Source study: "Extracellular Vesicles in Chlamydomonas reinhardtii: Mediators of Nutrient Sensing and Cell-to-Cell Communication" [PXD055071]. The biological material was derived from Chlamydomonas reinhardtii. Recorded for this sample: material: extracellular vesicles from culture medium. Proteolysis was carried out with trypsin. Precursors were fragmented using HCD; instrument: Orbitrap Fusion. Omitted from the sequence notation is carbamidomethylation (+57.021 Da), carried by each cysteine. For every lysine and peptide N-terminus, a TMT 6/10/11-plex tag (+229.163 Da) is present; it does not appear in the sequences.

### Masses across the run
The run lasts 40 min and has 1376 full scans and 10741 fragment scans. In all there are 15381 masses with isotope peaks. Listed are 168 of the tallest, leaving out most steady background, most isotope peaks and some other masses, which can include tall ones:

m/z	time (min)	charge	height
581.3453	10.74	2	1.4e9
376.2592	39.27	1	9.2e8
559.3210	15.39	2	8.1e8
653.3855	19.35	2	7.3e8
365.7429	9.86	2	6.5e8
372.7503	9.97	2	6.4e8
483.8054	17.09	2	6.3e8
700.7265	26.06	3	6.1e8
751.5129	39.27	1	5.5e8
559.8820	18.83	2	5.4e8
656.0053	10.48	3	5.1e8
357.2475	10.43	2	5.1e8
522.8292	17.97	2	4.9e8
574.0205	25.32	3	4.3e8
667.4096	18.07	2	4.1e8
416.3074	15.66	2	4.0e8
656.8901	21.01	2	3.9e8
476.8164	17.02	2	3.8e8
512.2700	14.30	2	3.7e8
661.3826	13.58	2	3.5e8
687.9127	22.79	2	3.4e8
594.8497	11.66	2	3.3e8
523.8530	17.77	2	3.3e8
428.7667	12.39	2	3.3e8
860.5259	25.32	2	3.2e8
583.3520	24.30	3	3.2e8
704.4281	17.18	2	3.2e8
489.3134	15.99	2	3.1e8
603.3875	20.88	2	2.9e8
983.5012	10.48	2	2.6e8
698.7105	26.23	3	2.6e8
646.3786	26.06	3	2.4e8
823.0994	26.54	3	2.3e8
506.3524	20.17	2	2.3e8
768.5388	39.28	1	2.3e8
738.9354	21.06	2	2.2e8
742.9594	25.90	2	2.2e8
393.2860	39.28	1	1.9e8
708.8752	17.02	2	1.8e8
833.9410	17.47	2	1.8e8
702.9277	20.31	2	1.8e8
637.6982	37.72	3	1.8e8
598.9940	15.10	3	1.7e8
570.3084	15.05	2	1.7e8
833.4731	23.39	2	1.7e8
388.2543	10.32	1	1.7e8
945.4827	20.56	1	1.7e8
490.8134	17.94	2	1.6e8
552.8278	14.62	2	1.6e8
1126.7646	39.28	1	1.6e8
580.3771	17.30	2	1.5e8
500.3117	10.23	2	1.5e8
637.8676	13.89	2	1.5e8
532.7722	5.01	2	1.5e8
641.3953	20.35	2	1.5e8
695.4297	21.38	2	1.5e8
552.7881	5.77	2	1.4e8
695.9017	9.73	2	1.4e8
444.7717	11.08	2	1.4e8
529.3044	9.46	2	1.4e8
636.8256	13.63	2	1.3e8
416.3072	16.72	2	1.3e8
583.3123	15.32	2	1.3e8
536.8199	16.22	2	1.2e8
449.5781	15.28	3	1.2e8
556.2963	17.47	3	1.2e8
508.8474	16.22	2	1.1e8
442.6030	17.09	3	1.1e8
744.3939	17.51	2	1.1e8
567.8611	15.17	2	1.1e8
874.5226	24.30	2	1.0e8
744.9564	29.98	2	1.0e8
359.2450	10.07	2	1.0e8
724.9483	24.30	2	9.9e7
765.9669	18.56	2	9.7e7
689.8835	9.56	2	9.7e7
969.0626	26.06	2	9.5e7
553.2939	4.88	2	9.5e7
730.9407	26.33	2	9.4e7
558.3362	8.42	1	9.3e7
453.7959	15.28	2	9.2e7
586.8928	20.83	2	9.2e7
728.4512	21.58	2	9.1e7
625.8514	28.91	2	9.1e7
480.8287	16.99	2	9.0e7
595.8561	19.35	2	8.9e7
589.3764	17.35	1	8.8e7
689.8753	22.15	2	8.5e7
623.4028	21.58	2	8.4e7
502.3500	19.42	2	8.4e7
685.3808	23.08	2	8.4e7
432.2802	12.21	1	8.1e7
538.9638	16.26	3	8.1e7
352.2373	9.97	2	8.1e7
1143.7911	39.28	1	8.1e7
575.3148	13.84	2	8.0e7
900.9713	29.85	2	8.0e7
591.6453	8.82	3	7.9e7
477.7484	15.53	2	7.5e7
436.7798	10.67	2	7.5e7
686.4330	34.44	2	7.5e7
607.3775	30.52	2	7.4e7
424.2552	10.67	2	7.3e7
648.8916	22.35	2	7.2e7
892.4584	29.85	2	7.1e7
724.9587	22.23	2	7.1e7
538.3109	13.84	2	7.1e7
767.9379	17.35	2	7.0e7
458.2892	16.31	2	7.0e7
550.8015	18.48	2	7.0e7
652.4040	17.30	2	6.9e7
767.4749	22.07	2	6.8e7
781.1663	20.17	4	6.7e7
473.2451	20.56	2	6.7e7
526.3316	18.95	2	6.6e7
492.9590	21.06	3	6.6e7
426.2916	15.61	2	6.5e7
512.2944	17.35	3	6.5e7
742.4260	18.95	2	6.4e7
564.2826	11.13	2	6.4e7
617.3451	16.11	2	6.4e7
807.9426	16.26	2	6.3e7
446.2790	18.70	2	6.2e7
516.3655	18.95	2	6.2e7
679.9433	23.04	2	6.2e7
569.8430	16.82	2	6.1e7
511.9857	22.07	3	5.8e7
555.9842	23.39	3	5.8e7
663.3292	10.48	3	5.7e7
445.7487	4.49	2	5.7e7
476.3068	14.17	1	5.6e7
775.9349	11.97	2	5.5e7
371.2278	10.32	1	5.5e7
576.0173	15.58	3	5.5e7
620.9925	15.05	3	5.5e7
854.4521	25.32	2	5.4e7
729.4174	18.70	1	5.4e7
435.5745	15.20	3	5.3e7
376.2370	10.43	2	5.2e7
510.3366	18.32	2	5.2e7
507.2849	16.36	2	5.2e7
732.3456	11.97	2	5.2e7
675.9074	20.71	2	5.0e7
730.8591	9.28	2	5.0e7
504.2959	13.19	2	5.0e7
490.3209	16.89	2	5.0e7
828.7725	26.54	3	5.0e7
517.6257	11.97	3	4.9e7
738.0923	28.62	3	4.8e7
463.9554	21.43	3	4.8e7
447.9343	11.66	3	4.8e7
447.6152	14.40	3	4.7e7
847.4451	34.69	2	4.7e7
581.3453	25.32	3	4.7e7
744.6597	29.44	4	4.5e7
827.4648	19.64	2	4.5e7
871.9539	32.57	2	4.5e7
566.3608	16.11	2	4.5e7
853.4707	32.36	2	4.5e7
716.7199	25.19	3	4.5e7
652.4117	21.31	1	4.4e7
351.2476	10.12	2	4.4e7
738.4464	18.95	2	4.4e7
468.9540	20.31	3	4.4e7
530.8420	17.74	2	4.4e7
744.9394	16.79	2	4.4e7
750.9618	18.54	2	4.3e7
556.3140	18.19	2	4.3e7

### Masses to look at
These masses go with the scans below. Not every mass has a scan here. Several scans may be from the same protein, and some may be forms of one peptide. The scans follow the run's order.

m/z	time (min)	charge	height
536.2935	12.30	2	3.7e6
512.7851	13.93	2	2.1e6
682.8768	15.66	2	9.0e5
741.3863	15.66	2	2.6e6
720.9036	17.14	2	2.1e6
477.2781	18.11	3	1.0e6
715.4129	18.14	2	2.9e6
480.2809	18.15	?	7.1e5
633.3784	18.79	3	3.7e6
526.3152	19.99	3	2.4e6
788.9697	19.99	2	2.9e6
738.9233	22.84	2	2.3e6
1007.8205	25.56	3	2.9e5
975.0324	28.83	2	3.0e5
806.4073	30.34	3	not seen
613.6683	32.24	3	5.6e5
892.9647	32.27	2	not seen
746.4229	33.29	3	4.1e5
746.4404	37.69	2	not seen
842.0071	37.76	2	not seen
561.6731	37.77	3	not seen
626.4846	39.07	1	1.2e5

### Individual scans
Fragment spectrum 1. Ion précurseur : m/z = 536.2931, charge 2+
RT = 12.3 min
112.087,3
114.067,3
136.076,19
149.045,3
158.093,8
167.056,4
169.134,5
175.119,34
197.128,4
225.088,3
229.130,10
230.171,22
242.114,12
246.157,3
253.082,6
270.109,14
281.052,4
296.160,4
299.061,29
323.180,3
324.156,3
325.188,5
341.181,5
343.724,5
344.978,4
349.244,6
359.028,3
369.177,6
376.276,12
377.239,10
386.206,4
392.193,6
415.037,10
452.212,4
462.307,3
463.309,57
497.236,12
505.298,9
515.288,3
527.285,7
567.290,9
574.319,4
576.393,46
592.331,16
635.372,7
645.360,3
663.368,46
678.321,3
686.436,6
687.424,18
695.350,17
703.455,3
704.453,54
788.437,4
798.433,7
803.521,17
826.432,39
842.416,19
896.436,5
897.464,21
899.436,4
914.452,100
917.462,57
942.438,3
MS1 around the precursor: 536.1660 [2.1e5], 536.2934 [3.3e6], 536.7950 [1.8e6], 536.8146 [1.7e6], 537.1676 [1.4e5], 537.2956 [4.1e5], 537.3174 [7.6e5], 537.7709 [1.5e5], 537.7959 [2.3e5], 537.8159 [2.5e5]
Ion assignments: y_1 +R = 175.119 | y_2 +A = 246.157 | y_5 +SAY = 567.290 | y_6 +Q = 695.350 | b_1 +F = 377.239 | b_2 +Q = 505.298 | b_3 +S = 592.331 | b_4 +A = 663.368 | b_5 +Y = 826.432 | b_6 +A = 897.464 | y_1-NH3 = 158.093 | y_2-NH3 = 229.130 | y_3-NH3 = 392.193 | y_6-NH3 = 678.321 | b_3-H2O = 574.319 | b_4-H2O = 645.360 | a_1 = 349.244 | a_4 = 635.372 | a_5 = 798.433 | precursor-H2O++ = 527.285 | immonium R-NH3 = 112.087 | immonium Y = 136.076 | intact tag = 230.171
Candidate sequences:
- FQSAYAR | 99%
From: Citrate synthase (CHLRE_12g514750v5, A8JHC9)

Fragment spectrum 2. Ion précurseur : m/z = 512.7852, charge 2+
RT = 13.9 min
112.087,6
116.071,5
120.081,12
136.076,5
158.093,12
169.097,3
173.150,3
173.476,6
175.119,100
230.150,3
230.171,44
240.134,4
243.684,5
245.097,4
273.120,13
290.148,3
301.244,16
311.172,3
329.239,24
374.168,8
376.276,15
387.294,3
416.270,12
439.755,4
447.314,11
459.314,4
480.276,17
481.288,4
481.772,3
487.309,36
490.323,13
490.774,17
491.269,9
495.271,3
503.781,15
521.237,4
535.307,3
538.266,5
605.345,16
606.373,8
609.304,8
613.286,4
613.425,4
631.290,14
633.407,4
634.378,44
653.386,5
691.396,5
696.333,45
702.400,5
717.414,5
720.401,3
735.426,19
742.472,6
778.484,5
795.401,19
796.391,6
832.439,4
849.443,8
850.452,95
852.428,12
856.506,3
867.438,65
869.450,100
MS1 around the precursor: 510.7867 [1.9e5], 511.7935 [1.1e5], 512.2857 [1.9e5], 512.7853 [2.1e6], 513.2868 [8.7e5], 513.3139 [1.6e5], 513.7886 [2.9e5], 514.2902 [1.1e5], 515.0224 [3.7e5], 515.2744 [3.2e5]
Ion assignments: y_1 +R = 175.119 | y_2 +D = 290.148 | y_4 +FT = 538.266 | y_5 +A = 609.304 | y_6 +S = 696.333 | b_1 +V = 329.239 | b_2 +S = 416.270 | b_3 +A = 487.309 | b_4 +F = 634.378 | b_5 +T = 735.426 | b_6 +D = 850.452 | y_1-NH3 = 158.093 | y_2-NH3 = 273.120 | y_3-NH3 = 374.168 | y_4-NH3 = 521.237 | b_5-H2O = 717.414 | b_6-H2O = 832.439 | a_1 = 301.244 | a_3 = 459.314 | precursor-H2O++ = 503.781 | immonium R-NH3 = 112.087 | immonium F = 120.081 | intact tag = 230.171
Candidate sequences:
- VSAFTDR | 99%
From: Calmodulin (CHLRE_01g003524v5, A0A2K3E512)

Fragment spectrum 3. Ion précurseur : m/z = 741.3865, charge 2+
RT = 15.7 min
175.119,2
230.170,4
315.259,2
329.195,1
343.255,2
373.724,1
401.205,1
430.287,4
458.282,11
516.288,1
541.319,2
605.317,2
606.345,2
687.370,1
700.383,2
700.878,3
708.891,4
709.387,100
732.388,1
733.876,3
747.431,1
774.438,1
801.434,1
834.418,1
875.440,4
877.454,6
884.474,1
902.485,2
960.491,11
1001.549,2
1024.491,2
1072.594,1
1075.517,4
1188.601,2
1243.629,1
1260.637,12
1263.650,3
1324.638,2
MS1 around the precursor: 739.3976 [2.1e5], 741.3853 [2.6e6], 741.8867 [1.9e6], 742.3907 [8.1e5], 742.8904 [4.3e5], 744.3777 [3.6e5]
Ion assignments: y_1 +R = 175.119 | y_5 = 516.288 | y_8 +PYT = 877.454 | y_9 +M[+15.9949] = 1024.491 | b_1 +L = 343.255 | b_2 +D = 458.282 | b_3 +M[+15.9949] = 605.317 | y_9-CH4SO = 960.491 | y_10-CH4SO = 1075.517 | b_3-CH4SO = 541.319 | b_5-CH4SO = 801.434 | b_6-CH4SO = 902.485 | b_7-CH4SO = 1001.549 | b_8-CH4SO = 1072.594 | a_1 = 315.259 | a_2 = 430.287 | precursor-CH4SO++ = 709.387 | intact tag = 230.170
Candidate sequences:
- LDM[+15.9949]PYTVAGNR | 99%
From: Pherophorin domain-containing protein (CHLRE_09g388355v5, A0A2K3DDR2)

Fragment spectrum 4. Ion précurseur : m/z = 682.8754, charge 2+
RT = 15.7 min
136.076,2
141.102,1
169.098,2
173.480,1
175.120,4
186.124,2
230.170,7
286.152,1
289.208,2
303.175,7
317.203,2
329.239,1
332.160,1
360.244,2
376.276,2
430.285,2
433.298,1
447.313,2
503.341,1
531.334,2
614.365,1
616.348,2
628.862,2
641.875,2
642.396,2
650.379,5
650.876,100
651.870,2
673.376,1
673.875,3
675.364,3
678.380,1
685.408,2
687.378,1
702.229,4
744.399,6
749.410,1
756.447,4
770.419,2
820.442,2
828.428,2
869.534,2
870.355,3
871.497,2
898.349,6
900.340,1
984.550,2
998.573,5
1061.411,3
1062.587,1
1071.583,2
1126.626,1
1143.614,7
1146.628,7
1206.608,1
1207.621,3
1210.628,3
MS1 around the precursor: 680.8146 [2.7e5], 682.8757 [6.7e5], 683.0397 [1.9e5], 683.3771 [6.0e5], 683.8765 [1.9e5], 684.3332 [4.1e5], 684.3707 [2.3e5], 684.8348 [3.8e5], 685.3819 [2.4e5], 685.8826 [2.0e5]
Ion assignments: y_1 +R = 175.120 | y_2 +Q = 303.175 | y_5 +ALE = 616.348 | y_6 +A = 687.378 | b_1 +S = 317.203 | b_2 +L = 430.285 | b_3 +T = 531.334 | b_4 +M[+15.9949] = 678.380 | b_5 +A = 749.410 | b_6 +A = 820.442 | b_8 +LE = 1062.587 | y_2-NH3 = 286.152 | y_7-CH4SO = 770.419 | y_9-CH4SO = 984.550 | b_5-CH4SO = 685.408 | b_6-CH4SO = 756.447 | b_7-CH4SO = 869.534 | b_8-CH4SO = 998.573 | a_1 = 289.208 | a_3 = 503.341 | a_4 = 650.379 | precursor-CH4SO++ = 650.876 | precursor-H2O++ = 673.875 | intact tag = 230.170
Candidate sequences:
- SLTM[+15.9949]AALEQR | 90%
From: Citrate synthase (CHLRE_12g514750v5, A8JHC9)

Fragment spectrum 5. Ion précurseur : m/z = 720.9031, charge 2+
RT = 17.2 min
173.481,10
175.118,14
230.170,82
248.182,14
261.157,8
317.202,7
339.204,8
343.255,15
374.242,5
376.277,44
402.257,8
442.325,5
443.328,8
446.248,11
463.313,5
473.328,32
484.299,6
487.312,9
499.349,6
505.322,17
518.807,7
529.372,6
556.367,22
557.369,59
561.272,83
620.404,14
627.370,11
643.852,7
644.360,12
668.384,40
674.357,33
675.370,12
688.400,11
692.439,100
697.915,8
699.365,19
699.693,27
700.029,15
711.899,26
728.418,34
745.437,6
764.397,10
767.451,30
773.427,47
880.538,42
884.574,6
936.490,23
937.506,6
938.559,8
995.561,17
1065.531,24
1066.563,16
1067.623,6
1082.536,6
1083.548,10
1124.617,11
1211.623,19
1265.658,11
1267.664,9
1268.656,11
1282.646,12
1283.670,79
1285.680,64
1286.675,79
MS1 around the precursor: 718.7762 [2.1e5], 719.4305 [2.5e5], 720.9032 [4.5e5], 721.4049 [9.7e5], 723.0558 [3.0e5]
Ion assignments: y_1 +K = 376.277 | y_2 +E = 505.322 | y_3 +Y = 668.384 | y_4 +V = 767.451 | y_5 +I = 880.538 | y_6 +D = 995.561 | y_7 +E = 1124.617 | b_1 +S = 317.202 | b_2 +E = 446.248 | b_3 +D = 561.272 | b_4 +I = 674.357 | b_5 +V = 773.427 | b_6 +Y = 936.490 | b_7 +E = 1065.531 | y_2-H2O = 487.312 | a_5 = 745.437 | precursor-H2O++ = 711.899 | intact tag = 230.170
Candidate sequences:
- SEDIVYEK | 99%
From: Uridine kinase (CHLRE_16g681850v5, A0A2K3CV13)

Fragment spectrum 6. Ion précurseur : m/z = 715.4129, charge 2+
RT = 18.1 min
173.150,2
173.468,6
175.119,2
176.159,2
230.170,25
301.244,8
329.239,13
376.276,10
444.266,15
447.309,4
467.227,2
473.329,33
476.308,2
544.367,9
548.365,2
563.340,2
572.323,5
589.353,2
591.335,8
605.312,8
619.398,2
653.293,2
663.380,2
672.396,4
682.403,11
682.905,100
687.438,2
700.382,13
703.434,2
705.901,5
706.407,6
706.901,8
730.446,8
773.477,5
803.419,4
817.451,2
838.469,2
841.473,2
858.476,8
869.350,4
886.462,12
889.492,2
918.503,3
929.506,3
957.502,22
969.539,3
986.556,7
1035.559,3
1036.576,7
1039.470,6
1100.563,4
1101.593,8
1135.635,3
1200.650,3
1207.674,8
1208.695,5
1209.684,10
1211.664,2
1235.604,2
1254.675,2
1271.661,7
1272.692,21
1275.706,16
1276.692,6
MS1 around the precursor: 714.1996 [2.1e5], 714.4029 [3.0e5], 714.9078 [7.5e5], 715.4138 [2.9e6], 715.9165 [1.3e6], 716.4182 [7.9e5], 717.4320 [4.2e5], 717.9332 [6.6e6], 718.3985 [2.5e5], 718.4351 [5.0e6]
Ion assignments: y_1 +K = 376.276 | y_2 +P = 473.329 | y_3 +A = 544.367 | y_4 +W = 730.446 | y_6 +QQ = 986.556 | y_7 +D = 1101.593 | b_1 +V = 329.239 | b_2 +D = 444.266 | b_3 +Q = 572.323 | b_4 +Q = 700.382 | b_5 +W = 886.462 | b_6 +A = 957.502 | y_5-NH3 = 841.473 | y_6-NH3 = 969.539 | a_1 = 301.244 | a_6 = 929.506 | precursor-H2O++ = 706.407 | precursor-NH3++ = 706.901 | intact tag = 230.170
Candidate sequences:
- VDQQWAPK | 99%
From: Pherophorin domain-containing protein (CHLRE_09g388355v5, A0A2K3DDR2)

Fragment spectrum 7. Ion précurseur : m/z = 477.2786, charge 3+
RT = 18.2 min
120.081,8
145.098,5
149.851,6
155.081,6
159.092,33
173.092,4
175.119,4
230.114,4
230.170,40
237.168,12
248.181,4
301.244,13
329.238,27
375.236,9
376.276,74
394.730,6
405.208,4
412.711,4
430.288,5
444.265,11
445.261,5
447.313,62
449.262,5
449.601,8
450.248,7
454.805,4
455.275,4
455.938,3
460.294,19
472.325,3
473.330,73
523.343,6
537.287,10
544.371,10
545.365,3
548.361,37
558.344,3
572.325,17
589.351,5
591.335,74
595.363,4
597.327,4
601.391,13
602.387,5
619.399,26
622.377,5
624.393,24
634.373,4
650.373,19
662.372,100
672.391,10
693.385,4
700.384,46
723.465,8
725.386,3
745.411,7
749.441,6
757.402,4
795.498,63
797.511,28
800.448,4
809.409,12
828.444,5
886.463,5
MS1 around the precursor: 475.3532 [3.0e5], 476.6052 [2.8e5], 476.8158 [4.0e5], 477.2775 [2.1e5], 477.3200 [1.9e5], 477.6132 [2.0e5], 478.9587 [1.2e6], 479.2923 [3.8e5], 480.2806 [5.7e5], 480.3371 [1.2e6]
Same neutral mass as scan 6, in a different charge state and at about the same time. The peaks in common include scan 6's b_1, b_2, b_3, b_4, b_5, y_1, y_2 and y_3.
Ion assignments: y_1 +K = 376.276 | y_2 +P = 473.330 | y_2++ = 237.168 | y_3 +A = 544.371 | b_1 +V = 329.238 | b_2 +D = 444.265 | b_3 +Q = 572.325 | b_4 +Q = 700.384 | b_5 +W = 886.463 | a_1 = 301.244 | a_4 = 672.391 | immonium W = 159.092 | intact tag = 230.170
Candidate sequences:
- VDQQWAPK | 99%
From: Pherophorin domain-containing protein (CHLRE_09g388355v5, A0A2K3DDR2)

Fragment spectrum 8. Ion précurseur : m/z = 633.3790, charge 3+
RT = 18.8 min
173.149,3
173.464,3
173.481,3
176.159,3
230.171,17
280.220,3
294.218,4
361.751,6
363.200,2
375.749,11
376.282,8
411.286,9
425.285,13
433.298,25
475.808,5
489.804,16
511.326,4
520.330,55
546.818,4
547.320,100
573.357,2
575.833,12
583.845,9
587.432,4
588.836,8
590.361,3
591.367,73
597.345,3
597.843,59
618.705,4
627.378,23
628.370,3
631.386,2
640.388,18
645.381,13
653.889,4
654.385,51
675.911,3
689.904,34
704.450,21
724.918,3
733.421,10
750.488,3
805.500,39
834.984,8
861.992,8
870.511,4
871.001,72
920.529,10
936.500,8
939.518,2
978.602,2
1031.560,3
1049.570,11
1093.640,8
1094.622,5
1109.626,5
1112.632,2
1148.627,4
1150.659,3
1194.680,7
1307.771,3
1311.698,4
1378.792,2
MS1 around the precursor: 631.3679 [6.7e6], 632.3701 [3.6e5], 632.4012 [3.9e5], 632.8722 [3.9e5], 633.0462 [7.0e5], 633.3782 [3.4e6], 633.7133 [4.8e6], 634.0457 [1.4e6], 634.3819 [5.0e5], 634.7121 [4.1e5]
Ion assignments: y_1 +K = 376.282 | y_2 +G = 433.298 | y_3 +S = 520.330 | y_4 +A = 591.367 | y_5 +L = 704.450 | y_6 +T = 805.500 | y_7 +D = 920.529 | y_8 +E = 1049.570 | y_9 +V = 1148.627 | y_10 +Y = 1311.698 | b_1 +K = 587.432 | b_1++ = 294.218 | b_2 +Y = 750.488 | b_2++ = 375.749 | b_3++ +V = 425.285 | b_4 +E = 978.602 | b_4++ = 489.804 | b_5 +D = 1093.640 | b_5++ = 547.320 | b_6 +T = 1194.680 | b_6++ = 597.843 | b_7 +L = 1307.771 | b_7++ = 654.385 | b_8 +A = 1378.792 | b_8++ = 689.904 | b_9++ +S = 733.421 | y_4-H2O = 573.357 | y_8-H2O = 1031.560 | b_6-H2O++ = 588.836 | b_7-H2O++ = 645.381 | precursor-H2O+++ = 627.378 | intact tag = 230.171
Candidate sequences:
- KYVEDTLASGK | 99%
From: Citrate synthase (CHLRE_12g514750v5, A8JHC9)

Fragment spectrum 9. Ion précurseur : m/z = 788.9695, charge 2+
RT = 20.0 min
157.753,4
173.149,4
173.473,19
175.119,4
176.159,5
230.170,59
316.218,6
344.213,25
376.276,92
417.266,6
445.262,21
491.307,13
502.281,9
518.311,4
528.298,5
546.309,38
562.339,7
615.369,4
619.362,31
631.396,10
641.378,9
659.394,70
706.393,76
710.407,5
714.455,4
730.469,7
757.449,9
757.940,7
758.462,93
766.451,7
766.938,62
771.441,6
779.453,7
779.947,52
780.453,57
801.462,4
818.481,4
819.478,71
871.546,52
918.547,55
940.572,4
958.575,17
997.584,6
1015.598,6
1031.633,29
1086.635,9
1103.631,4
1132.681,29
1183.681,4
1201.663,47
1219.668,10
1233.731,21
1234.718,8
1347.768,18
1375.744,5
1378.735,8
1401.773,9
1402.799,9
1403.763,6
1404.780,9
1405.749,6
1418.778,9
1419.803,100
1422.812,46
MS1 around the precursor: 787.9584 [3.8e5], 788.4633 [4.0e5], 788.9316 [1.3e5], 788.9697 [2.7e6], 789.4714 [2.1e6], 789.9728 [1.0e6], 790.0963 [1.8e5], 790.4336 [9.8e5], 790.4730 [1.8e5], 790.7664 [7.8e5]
Ion assignments: y_1 +K = 376.276 | y_2 +D = 491.307 | y_3 +A = 562.339 | y_4 +G = 619.362 | y_5 +S = 706.393 | y_6 +I = 819.478 | y_7 +V = 918.547 | y_8 +L = 1031.633 | y_9 +T = 1132.681 | y_10 +T = 1233.731 | b_1 +N = 344.213 | b_2 +T = 445.262 | b_3 +T = 546.309 | b_4 +L = 659.394 | b_5 +V = 758.462 | b_6 +I = 871.546 | b_7 +S = 958.575 | b_8 +G = 1015.598 | b_9 +A = 1086.635 | b_10 +D = 1201.663 | y_6-H2O = 801.462 | b_3-H2O = 528.298 | b_4-H2O = 641.378 | b_7-H2O = 940.572 | b_8-H2O = 997.584 | a_1 = 316.218 | a_2 = 417.266 | a_3 = 518.311 | a_4 = 631.396 | a_5 = 730.469 | precursor-NH3++ = 780.453 | intact tag = 230.170
Candidate sequences:
- NTTLVISGADK | 99%
From: Large ribosomal subunit protein uL6 alpha-beta domain-containing protein (CHLRE_09g415950v5, A8J503)

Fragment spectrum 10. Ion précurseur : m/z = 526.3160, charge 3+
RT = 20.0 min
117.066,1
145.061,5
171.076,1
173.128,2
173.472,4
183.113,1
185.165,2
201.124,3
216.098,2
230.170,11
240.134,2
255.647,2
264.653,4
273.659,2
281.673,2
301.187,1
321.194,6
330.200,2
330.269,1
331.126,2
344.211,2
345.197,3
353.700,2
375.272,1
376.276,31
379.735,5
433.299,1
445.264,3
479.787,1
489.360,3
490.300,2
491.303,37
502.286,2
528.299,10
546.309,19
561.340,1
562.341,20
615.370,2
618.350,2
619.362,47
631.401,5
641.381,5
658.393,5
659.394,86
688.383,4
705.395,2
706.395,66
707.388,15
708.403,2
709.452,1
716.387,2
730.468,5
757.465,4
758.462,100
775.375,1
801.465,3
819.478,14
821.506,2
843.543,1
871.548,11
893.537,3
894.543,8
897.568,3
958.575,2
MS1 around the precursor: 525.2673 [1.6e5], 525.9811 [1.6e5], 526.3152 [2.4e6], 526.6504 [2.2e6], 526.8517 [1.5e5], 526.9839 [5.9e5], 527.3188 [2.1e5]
The same neutral mass as scan 9, in a different charge state and at about the same time. The peaks in common include that scan's b_6, b_7, y_1, y_2, y_3, y_4, y_5 and y_6.
Ion assignments: y_1 +K = 376.276 | y_2 +D = 491.303 | y_3 +A = 562.341 | y_3++ = 281.673 | y_4 +G = 619.362 | y_5 +S = 706.395 | y_5++ = 353.700 | y_6 +I = 819.478 | b_1 +N = 344.211 | b_2 +T = 445.264 | b_3 +T = 546.309 | b_4 +L = 659.394 | b_5 +V = 758.462 | b_6 +I = 871.548 | b_7 +S = 958.575 | y_5-H2O = 688.383 | y_6-H2O = 801.465 | b_3-H2O = 528.299 | b_4-H2O = 641.381 | a_4 = 631.401 | a_5 = 730.468 | int(SG-CO) = 117.066 | int(SG) = 145.061 | int(IS-CO) = 173.128 | int(IS-H2O) = 183.113 | int(IS) = 201.124 | int(SGA) = 216.098 | int(SGAD) = 331.126 | intact tag = 230.170
Candidate sequences:
- NTTLVISGADK | 99%
From: Large ribosomal subunit protein uL6 alpha-beta domain-containing protein (CHLRE_09g415950v5, A8J503)

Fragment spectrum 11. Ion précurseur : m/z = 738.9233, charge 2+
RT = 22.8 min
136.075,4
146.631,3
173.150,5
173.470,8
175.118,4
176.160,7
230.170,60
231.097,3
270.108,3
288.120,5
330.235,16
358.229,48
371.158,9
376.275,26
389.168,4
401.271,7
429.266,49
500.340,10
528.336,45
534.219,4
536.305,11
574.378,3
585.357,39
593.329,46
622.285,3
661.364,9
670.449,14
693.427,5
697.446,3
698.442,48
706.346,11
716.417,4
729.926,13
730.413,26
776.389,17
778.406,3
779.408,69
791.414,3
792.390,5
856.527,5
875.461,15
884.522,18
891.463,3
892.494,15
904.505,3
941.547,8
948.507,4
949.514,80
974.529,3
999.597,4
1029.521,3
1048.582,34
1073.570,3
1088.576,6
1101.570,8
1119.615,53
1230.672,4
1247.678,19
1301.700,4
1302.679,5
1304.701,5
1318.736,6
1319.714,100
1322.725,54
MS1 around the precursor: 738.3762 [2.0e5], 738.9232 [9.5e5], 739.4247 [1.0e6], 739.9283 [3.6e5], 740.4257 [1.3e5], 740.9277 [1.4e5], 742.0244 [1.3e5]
Ion assignments: y_1 +K = 376.275 | y_2 +C = 536.305 | y_3 +G = 593.329 | y_4 +W = 779.408 | y_5 +I = 892.494 | y_6 +G = 949.514 | y_7 +V = 1048.582 | y_8 +A = 1119.615 | b_1 +Q = 358.229 | b_2 +A = 429.266 | b_3 +V = 528.336 | b_4 +G = 585.357 | b_5 +I = 698.442 | b_6 +W = 884.522 | b_7 +G = 941.547 | b_8 +C = 1101.570 | y_5-NH3 = 875.461 | a_1 = 330.235 | a_2 = 401.271 | a_3 = 500.340 | a_5 = 670.449 | a_6 = 856.527 | precursor-H2O++ = 729.926 | precursor-NH3++ = 730.413 | intact tag = 230.170
Candidate sequences:
- QAVGIWGCK | 99%
From: Uncharacterized protein (CHLRE_06g257150v5, A8HY08)

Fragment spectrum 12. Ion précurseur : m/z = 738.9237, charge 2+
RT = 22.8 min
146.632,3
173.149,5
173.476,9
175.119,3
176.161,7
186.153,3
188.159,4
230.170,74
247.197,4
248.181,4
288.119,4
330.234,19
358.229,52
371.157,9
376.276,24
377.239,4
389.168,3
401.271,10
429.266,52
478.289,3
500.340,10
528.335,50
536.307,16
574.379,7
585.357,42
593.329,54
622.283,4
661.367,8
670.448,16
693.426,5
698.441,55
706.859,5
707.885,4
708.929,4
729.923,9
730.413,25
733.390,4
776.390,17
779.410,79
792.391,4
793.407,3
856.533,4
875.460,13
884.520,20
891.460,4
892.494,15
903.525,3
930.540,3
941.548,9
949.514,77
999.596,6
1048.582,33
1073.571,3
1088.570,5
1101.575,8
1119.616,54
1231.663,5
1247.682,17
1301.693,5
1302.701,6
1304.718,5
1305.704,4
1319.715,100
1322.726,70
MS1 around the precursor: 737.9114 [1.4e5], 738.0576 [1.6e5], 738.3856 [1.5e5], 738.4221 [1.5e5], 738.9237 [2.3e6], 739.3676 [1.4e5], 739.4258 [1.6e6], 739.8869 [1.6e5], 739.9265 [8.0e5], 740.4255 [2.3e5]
Same precursor as scan 11 and at about the same time. Recurring here: scan 11's y_1, y_2, y_3, y_4, y_5, y_6, y_7 and y_8.
Ion assignments: y_1 +K = 376.276 | y_2 +C = 536.307 | y_3 +G = 593.329 | y_4 +W = 779.410 | y_5 +I = 892.494 | y_6 +G = 949.514 | y_7 +V = 1048.582 | y_8 +A = 1119.616 | b_1 +Q = 358.229 | b_2 +A = 429.266 | b_3 +V = 528.335 | b_4 +G = 585.357 | b_5 +I = 698.441 | b_6 +W = 884.520 | b_7 +G = 941.548 | b_8 +C = 1101.575 | y_5-NH3 = 875.460 | a_1 = 330.234 | a_2 = 401.271 | a_3 = 500.340 | a_5 = 670.448 | a_8 = 1073.571 | precursor-H2O++ = 729.923 | precursor-NH3++ = 730.413 | intact tag = 230.170
Candidate sequences:
- QAVGIWGCK | 99%
From: Uncharacterized protein (CHLRE_06g257150v5, A8HY08)

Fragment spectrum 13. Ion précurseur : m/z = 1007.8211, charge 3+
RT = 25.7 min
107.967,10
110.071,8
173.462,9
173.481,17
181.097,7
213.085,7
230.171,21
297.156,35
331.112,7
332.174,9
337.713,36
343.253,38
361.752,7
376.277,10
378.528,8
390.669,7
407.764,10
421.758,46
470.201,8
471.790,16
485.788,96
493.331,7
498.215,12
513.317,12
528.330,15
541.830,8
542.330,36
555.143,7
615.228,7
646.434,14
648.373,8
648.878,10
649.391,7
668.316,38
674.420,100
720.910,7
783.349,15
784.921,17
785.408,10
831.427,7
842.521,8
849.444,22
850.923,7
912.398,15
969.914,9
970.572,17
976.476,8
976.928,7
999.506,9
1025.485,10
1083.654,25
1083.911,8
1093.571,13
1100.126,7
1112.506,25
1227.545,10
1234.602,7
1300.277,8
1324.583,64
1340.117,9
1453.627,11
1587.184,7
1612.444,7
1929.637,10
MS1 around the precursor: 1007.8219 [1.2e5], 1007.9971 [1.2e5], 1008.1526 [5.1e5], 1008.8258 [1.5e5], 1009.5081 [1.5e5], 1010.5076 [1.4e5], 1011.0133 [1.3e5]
Ion assignments: y_3 +YCR = 498.215 | y_5 +AV = 668.316 | y_6 +D = 783.349 | y_7 +E = 912.398 | y_8 +L = 1025.485 | y_9 +S = 1112.506 | y_10 +D = 1227.545 | y_11 +P = 1324.583 | y_12 +E = 1453.627 | y_17++ = 969.914 | y_24++ = 1340.117 | b_1 +L = 343.253 | b_4 +PPH = 674.420 | b_4++ = 337.713 | b_6 +PA = 842.521 | b_6++ = 421.758 | b_7 +Q = 970.572 | b_7++ = 485.788 | b_8 +L = 1083.654 | b_8++ = 542.330 | b_10++ +PD = 648.373 | b_13++ +SGE = 784.921 | b_14++ +E = 849.444 | int(PAQ) = 297.156 | int(PPH) = 332.174 | int(PDSGEE) = 615.228 | immonium H = 110.071 | intact tag = 230.171 | b_10++ isotope = 648.878
Candidate sequences:
- LPPHPAQLPDSGEEPDSLEDAVYCR | 99%
From: Bifunctional lysine-specific demethylase and histidyl-hydroxylase (CHLRE_07g356600v5, A0A2K3DLP9)

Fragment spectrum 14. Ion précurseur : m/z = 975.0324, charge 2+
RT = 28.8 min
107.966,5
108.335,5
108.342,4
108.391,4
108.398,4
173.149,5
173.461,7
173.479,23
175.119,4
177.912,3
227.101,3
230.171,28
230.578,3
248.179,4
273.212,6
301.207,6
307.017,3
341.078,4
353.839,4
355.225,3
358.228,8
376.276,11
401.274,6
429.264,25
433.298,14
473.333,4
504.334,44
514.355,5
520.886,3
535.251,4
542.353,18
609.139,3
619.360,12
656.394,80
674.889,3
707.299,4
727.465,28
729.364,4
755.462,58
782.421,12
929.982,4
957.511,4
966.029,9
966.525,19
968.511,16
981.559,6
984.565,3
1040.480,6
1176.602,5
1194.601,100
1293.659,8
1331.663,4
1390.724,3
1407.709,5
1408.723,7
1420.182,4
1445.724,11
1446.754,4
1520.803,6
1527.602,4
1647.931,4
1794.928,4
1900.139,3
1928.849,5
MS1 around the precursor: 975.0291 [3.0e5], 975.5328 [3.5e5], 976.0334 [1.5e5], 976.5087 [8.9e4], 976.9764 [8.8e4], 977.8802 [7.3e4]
Ion assignments: y_1 +K = 376.276 | y_2 +G = 433.298 | y_3 +A = 504.334 | y_4 +D = 619.360 | y_5 +Y = 782.421 | y_6 +W = 968.511 | y_8 +PE = 1194.601 | y_9 +V = 1293.659 | y_10 +N = 1407.709 | y_11 +L = 1520.803 | b_1 +A = 301.207 | b_2 +G = 358.228 | b_3 +A = 429.264 | b_4 +L = 542.353 | b_5 +N = 656.394 | b_6 +V = 755.462 | b_8 +PE = 981.559 | b_11 +WYD = 1445.724 | y_8-H2O = 1176.602 | a_1 = 273.212 | a_3 = 401.274 | a_4 = 514.355 | a_6 = 727.465 | precursor-H2O++ = 966.029 | precursor-NH3++ = 966.525 | int(PE) = 227.101 | intact tag = 230.171 | y_10 isotope = 1408.723
Candidate sequences:
- AGALNVPEWYDAGK | 99%
From: Chlorophyll a-b binding protein, chloroplastic (LhcI-4, Q75VY7)

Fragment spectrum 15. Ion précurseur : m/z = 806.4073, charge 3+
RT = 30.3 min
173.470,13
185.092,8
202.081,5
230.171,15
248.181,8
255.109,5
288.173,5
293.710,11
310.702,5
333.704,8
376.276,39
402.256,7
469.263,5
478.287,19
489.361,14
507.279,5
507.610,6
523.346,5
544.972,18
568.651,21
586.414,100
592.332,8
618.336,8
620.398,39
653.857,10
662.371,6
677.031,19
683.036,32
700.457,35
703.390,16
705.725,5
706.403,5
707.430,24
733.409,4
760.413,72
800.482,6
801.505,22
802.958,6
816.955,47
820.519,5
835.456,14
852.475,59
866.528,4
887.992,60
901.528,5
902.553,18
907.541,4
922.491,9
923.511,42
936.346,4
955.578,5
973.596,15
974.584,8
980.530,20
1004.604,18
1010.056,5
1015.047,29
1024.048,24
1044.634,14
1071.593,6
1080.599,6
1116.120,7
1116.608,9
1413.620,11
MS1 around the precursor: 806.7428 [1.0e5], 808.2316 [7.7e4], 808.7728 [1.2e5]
Ion assignments: y_1 +K = 376.276 | y_2 +F = 523.346 | y_3 +P = 620.398 | y_3++ = 310.702 | y_4 +S = 707.430 | y_5 +L = 820.519 | y_6 +S = 907.541 | y_7 +P = 1004.604 | b_2 +TF = 478.287 | b_5 +PPY = 835.456 | b_6 +S = 922.491 | b_10 = 1413.620 | intact tag = 230.171
Candidate sequences:
- TFPPYSCESDPSLSPFK | 99%
From: Pherophorin domain-containing protein (CHLRE_17g696500v5, A8IQY5)

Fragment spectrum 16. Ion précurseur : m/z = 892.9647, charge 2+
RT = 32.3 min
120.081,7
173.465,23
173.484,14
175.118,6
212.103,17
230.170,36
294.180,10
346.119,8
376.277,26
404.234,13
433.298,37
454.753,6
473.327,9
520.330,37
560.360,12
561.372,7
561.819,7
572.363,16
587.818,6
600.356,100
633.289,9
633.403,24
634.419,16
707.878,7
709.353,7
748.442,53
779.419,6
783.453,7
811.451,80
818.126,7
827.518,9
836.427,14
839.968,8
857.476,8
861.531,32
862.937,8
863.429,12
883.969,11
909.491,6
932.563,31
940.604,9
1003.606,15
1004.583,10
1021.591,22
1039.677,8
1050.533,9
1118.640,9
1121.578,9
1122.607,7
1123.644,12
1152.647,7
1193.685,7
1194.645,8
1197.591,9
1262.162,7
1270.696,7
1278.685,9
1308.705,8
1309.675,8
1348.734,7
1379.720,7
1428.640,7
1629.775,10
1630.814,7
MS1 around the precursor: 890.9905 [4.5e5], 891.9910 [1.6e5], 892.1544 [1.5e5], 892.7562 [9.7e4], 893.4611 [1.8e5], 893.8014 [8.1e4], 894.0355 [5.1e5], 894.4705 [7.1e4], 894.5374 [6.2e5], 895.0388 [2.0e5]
Ion assignments: none made
Candidate sequences: unknown

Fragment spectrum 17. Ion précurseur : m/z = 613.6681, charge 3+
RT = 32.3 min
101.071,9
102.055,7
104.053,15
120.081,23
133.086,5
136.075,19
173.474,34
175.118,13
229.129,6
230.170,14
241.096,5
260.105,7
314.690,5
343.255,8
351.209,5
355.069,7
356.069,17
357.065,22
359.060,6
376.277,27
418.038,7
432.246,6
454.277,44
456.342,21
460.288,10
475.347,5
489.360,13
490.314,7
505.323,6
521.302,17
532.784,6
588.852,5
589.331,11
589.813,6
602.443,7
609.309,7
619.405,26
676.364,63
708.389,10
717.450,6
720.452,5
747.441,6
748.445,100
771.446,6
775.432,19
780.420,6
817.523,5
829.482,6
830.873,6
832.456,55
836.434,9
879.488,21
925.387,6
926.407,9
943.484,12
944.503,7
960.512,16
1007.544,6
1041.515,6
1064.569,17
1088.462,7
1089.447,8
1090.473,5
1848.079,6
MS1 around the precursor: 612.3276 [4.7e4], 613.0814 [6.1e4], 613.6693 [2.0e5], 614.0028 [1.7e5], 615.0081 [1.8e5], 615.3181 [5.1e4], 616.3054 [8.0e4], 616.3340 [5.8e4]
Ion assignments: y_1 +R = 175.118 | y_4 +TIA = 460.288 | y_5 +E = 589.331 | y_6 +S = 676.364 | y_7 +V = 775.432 | y_8 +G = 832.456 | y_9 +Q = 960.512 | b_1 +I = 343.255 | b_2 +L = 456.342 | b_3 +Y = 619.405 | b_4 +E = 748.445 | b_5 +M = 879.488 | b_6 +Q = 1007.544 | b_7 +G = 1064.569 | y_2-NH3 = 229.129 | y_9-NH3 = 943.484 | a_4 = 720.452 | int(MQ) = 260.105 | immonium Q = 101.071 | immonium E = 102.055 | immonium M = 104.053 | immonium Y = 136.075 | intact tag = 230.170
Candidate sequences:
- ILYEMQGVSETIAR | 99%
From: Large ribosomal subunit protein uL16c (rpl16, P05726)

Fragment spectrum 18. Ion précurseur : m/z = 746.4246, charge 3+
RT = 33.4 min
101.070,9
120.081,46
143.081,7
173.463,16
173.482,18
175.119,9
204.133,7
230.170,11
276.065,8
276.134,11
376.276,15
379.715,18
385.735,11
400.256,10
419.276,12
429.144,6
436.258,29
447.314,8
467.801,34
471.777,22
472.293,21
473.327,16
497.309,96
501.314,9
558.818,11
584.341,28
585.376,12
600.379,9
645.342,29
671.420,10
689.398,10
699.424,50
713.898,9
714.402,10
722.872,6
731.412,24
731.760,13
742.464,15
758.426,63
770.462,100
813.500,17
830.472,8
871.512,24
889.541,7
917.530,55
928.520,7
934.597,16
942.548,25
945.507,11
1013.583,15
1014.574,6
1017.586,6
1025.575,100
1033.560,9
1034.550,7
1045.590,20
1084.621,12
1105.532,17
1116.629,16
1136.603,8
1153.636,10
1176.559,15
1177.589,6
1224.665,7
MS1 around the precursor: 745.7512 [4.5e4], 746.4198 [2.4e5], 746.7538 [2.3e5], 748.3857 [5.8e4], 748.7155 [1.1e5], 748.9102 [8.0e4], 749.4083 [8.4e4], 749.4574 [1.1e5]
Ion assignments: y_1 +R = 175.119 | y_5 = 501.314 | y_6 +V = 600.379 | y_7 +A = 671.420 | y_8 +A = 742.464 | y_9 +A = 813.500 | y_10 +D = 928.520 | y_11 +P = 1025.575 | y_12 +Q = 1153.636 | y_13 +A = 1224.665 | b_4 = 645.342 | b_5 +L = 758.426 | b_6 +L = 871.512 | b_7 +A = 942.548 | b_8 +A = 1013.583 | b_9 +A = 1084.621 | y_12-NH3 = 1136.603 | y_16-H2O++ = 731.412 | immonium Q = 101.070 | intact tag = 230.170
Candidate sequences:
- SQAELLAAAQPDAAAVAAALR | 90%
From: Bifunctional lysine-specific demethylase and histidyl-hydroxylase (CHLRE_07g356600v5, A0A2K3DLP9)

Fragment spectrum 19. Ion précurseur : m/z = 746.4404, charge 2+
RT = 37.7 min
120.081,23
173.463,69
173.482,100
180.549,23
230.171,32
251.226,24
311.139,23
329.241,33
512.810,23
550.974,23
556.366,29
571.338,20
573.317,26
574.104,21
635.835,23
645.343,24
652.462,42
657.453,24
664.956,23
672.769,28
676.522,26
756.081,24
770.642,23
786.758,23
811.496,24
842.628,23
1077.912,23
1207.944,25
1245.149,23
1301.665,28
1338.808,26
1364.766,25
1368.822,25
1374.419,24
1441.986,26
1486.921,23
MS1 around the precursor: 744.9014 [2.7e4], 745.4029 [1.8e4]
Ion assignments: none made
Candidate sequences: no confident match

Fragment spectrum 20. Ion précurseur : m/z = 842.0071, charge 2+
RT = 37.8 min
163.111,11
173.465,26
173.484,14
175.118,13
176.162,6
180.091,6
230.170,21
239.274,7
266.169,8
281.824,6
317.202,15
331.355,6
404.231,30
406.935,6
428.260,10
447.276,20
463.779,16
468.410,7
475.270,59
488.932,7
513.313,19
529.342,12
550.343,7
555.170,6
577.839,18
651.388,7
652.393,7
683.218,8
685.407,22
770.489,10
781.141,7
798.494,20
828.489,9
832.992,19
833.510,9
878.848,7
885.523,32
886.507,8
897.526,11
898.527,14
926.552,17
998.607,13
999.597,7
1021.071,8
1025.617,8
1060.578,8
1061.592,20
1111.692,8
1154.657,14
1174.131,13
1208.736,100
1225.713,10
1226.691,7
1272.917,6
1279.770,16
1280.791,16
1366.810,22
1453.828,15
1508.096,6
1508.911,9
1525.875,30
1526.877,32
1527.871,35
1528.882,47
Ion assignments: y_1 +R = 175.118 | y_5 = 529.342 | y_8 +AVE = 828.489 | y_9 +G = 885.523 | y_10 +L = 998.607 | y_11 +L = 1111.692 | y_12 +P = 1208.736 | y_13 +A = 1279.770 | y_14 +S = 1366.810 | b_1 +S = 317.202 | b_2 +S = 404.231 | b_3 +A = 475.270 | b_5 +PL = 685.407 | b_6 +L = 798.494 | b_8 +GA = 926.552 | b_9 +V = 1025.617 | b_10 +E = 1154.657 | b_11 +A = 1225.713 | b_14 +LVA = 1508.911 | a_3 = 447.276 | precursor-H2O++ = 832.992 | intact tag = 230.170
Candidate sequences:
- SSAPLLGAVEALVAR | 99%
From: Protein OSCP1 (CHLRE_17g732100v5, A0A2K3CR17)

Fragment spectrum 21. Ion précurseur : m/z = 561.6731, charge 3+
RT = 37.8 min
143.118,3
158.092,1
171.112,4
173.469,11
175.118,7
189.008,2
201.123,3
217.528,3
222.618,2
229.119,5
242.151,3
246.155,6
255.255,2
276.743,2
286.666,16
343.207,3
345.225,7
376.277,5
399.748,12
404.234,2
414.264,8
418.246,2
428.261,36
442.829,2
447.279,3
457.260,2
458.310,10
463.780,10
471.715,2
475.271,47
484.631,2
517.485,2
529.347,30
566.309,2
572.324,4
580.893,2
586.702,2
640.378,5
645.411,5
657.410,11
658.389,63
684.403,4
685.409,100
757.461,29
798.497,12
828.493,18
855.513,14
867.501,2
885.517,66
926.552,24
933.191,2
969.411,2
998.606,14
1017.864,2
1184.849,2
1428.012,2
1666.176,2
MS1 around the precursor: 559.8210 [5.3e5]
Same neutral mass as scan 20, at another charge and at about the same time. Recurring here: scan 20's b_5, b_6, b_8, y_1, y_5, y_8, y_9 and y_10.
Ion assignments: y_1 +R = 175.118 | y_2 +A = 246.155 | y_3 +V = 345.225 | y_4 +L = 458.310 | y_5 +A = 529.347 | y_6 +E = 658.389 | y_7 +V = 757.461 | y_8 +A = 828.493 | y_9 +G = 885.517 | y_10 +L = 998.606 | b_2 +SS = 404.234 | b_3 +A = 475.271 | b_4 +P = 572.324 | b_5 +L = 685.409 | b_6 +L = 798.497 | b_7 +G = 855.513 | b_8 +A = 926.552 | y_1-NH3 = 158.092 | y_9-H2O = 867.501 | b_3-H2O = 457.260 | a_3 = 447.279 | a_5 = 657.410 | int(LG-CO) = 143.118 | int(LG) = 171.112 | int(VE-CO) = 201.123 | int(VE) = 229.119 | int(LGA) = 242.151
Candidate sequences:
- SSAPLLGAVEALVAR | 99%
From: Protein OSCP1 (CHLRE_17g732100v5, A0A2K3CR17)

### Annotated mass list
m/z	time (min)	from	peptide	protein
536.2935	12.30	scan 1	FQSAYAR	Citrate synthase (A8JHC9)
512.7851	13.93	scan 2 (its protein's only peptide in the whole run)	VSAFTDR	Calmodulin (A0A2K3E512) (rests on one peptide)
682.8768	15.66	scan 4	SLTM[+15.9949]AALEQR	Citrate synthase (A8JHC9)
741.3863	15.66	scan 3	LDM[+15.9949]PYTVAGNR	Pherophorin domain-containing protein (A0A2K3DDR2)
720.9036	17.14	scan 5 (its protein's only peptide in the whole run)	SEDIVYEK	Uridine kinase (A0A2K3CV13) (rests on one peptide)
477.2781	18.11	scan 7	VDQQWAPK	Pherophorin domain-containing protein (A0A2K3DDR2)
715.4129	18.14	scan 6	VDQQWAPK	Pherophorin domain-containing protein (A0A2K3DDR2)
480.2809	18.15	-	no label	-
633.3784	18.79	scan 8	KYVEDTLASGK	Citrate synthase (A8JHC9)
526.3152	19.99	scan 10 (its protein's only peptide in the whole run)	NTTLVISGADK	Large ribosomal subunit protein uL6 alpha-beta domain-containing protein (A8J503) (rests on one peptide)
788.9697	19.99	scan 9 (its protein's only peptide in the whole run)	NTTLVISGADK	Large ribosomal subunit protein uL6 alpha-beta domain-containing protein (A8J503) (rests on one peptide)
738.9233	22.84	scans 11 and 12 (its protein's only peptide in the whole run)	QAVGIWGCK	Uncharacterized protein (A8HY08) (rests on one peptide)
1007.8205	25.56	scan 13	LPPHPAQLPDSGEEPDSLEDAVYCR	Bifunctional lysine-specific demethylase and histidyl-hydroxylase (A0A2K3DLP9)
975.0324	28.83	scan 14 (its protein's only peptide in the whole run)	AGALNVPEWYDAGK	LhcI-4 (rests on one peptide)
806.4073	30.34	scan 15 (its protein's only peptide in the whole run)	TFPPYSCESDPSLSPFK	Pherophorin domain-containing protein (A8IQY5) (rests on one peptide)
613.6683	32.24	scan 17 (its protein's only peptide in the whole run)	ILYEMQGVSETIAR	rpl16 (rests on one peptide)
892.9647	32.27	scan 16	no label	-
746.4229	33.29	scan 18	SQAELLAAAQPDAAAVAAALR	Bifunctional lysine-specific demethylase and histidyl-hydroxylase (A0A2K3DLP9)
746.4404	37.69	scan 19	no label	-
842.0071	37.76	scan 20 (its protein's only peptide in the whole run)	SSAPLLGAVEALVAR	Protein OSCP1 (A0A2K3CR17) (rests on one peptide)
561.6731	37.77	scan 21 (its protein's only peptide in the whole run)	SSAPLLGAVEALVAR	Protein OSCP1 (A0A2K3CR17) (rests on one peptide)
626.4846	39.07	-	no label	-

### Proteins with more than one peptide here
- Scans 1, 4 and 8: 3 peptides of Citrate synthase (CHLRE_12g514750v5, A8JHC9). These scans cover residues 185-191, 333-343 and 454-463 of its 469 residues.
- Scans 3, 6 and 7: 2 peptides of Pherophorin domain-containing protein (CHLRE_09g388355v5, A0A2K3DDR2). These scans cover residues 37-47 and 495-502 of its 573 residues.
- Scans 13 and 18: 2 peptides of Bifunctional lysine-specific demethylase and histidyl-hydroxylase (CHLRE_07g356600v5, A0A2K3DLP9). These scans cover residues 360-380 and 410-434 of its 774 residues.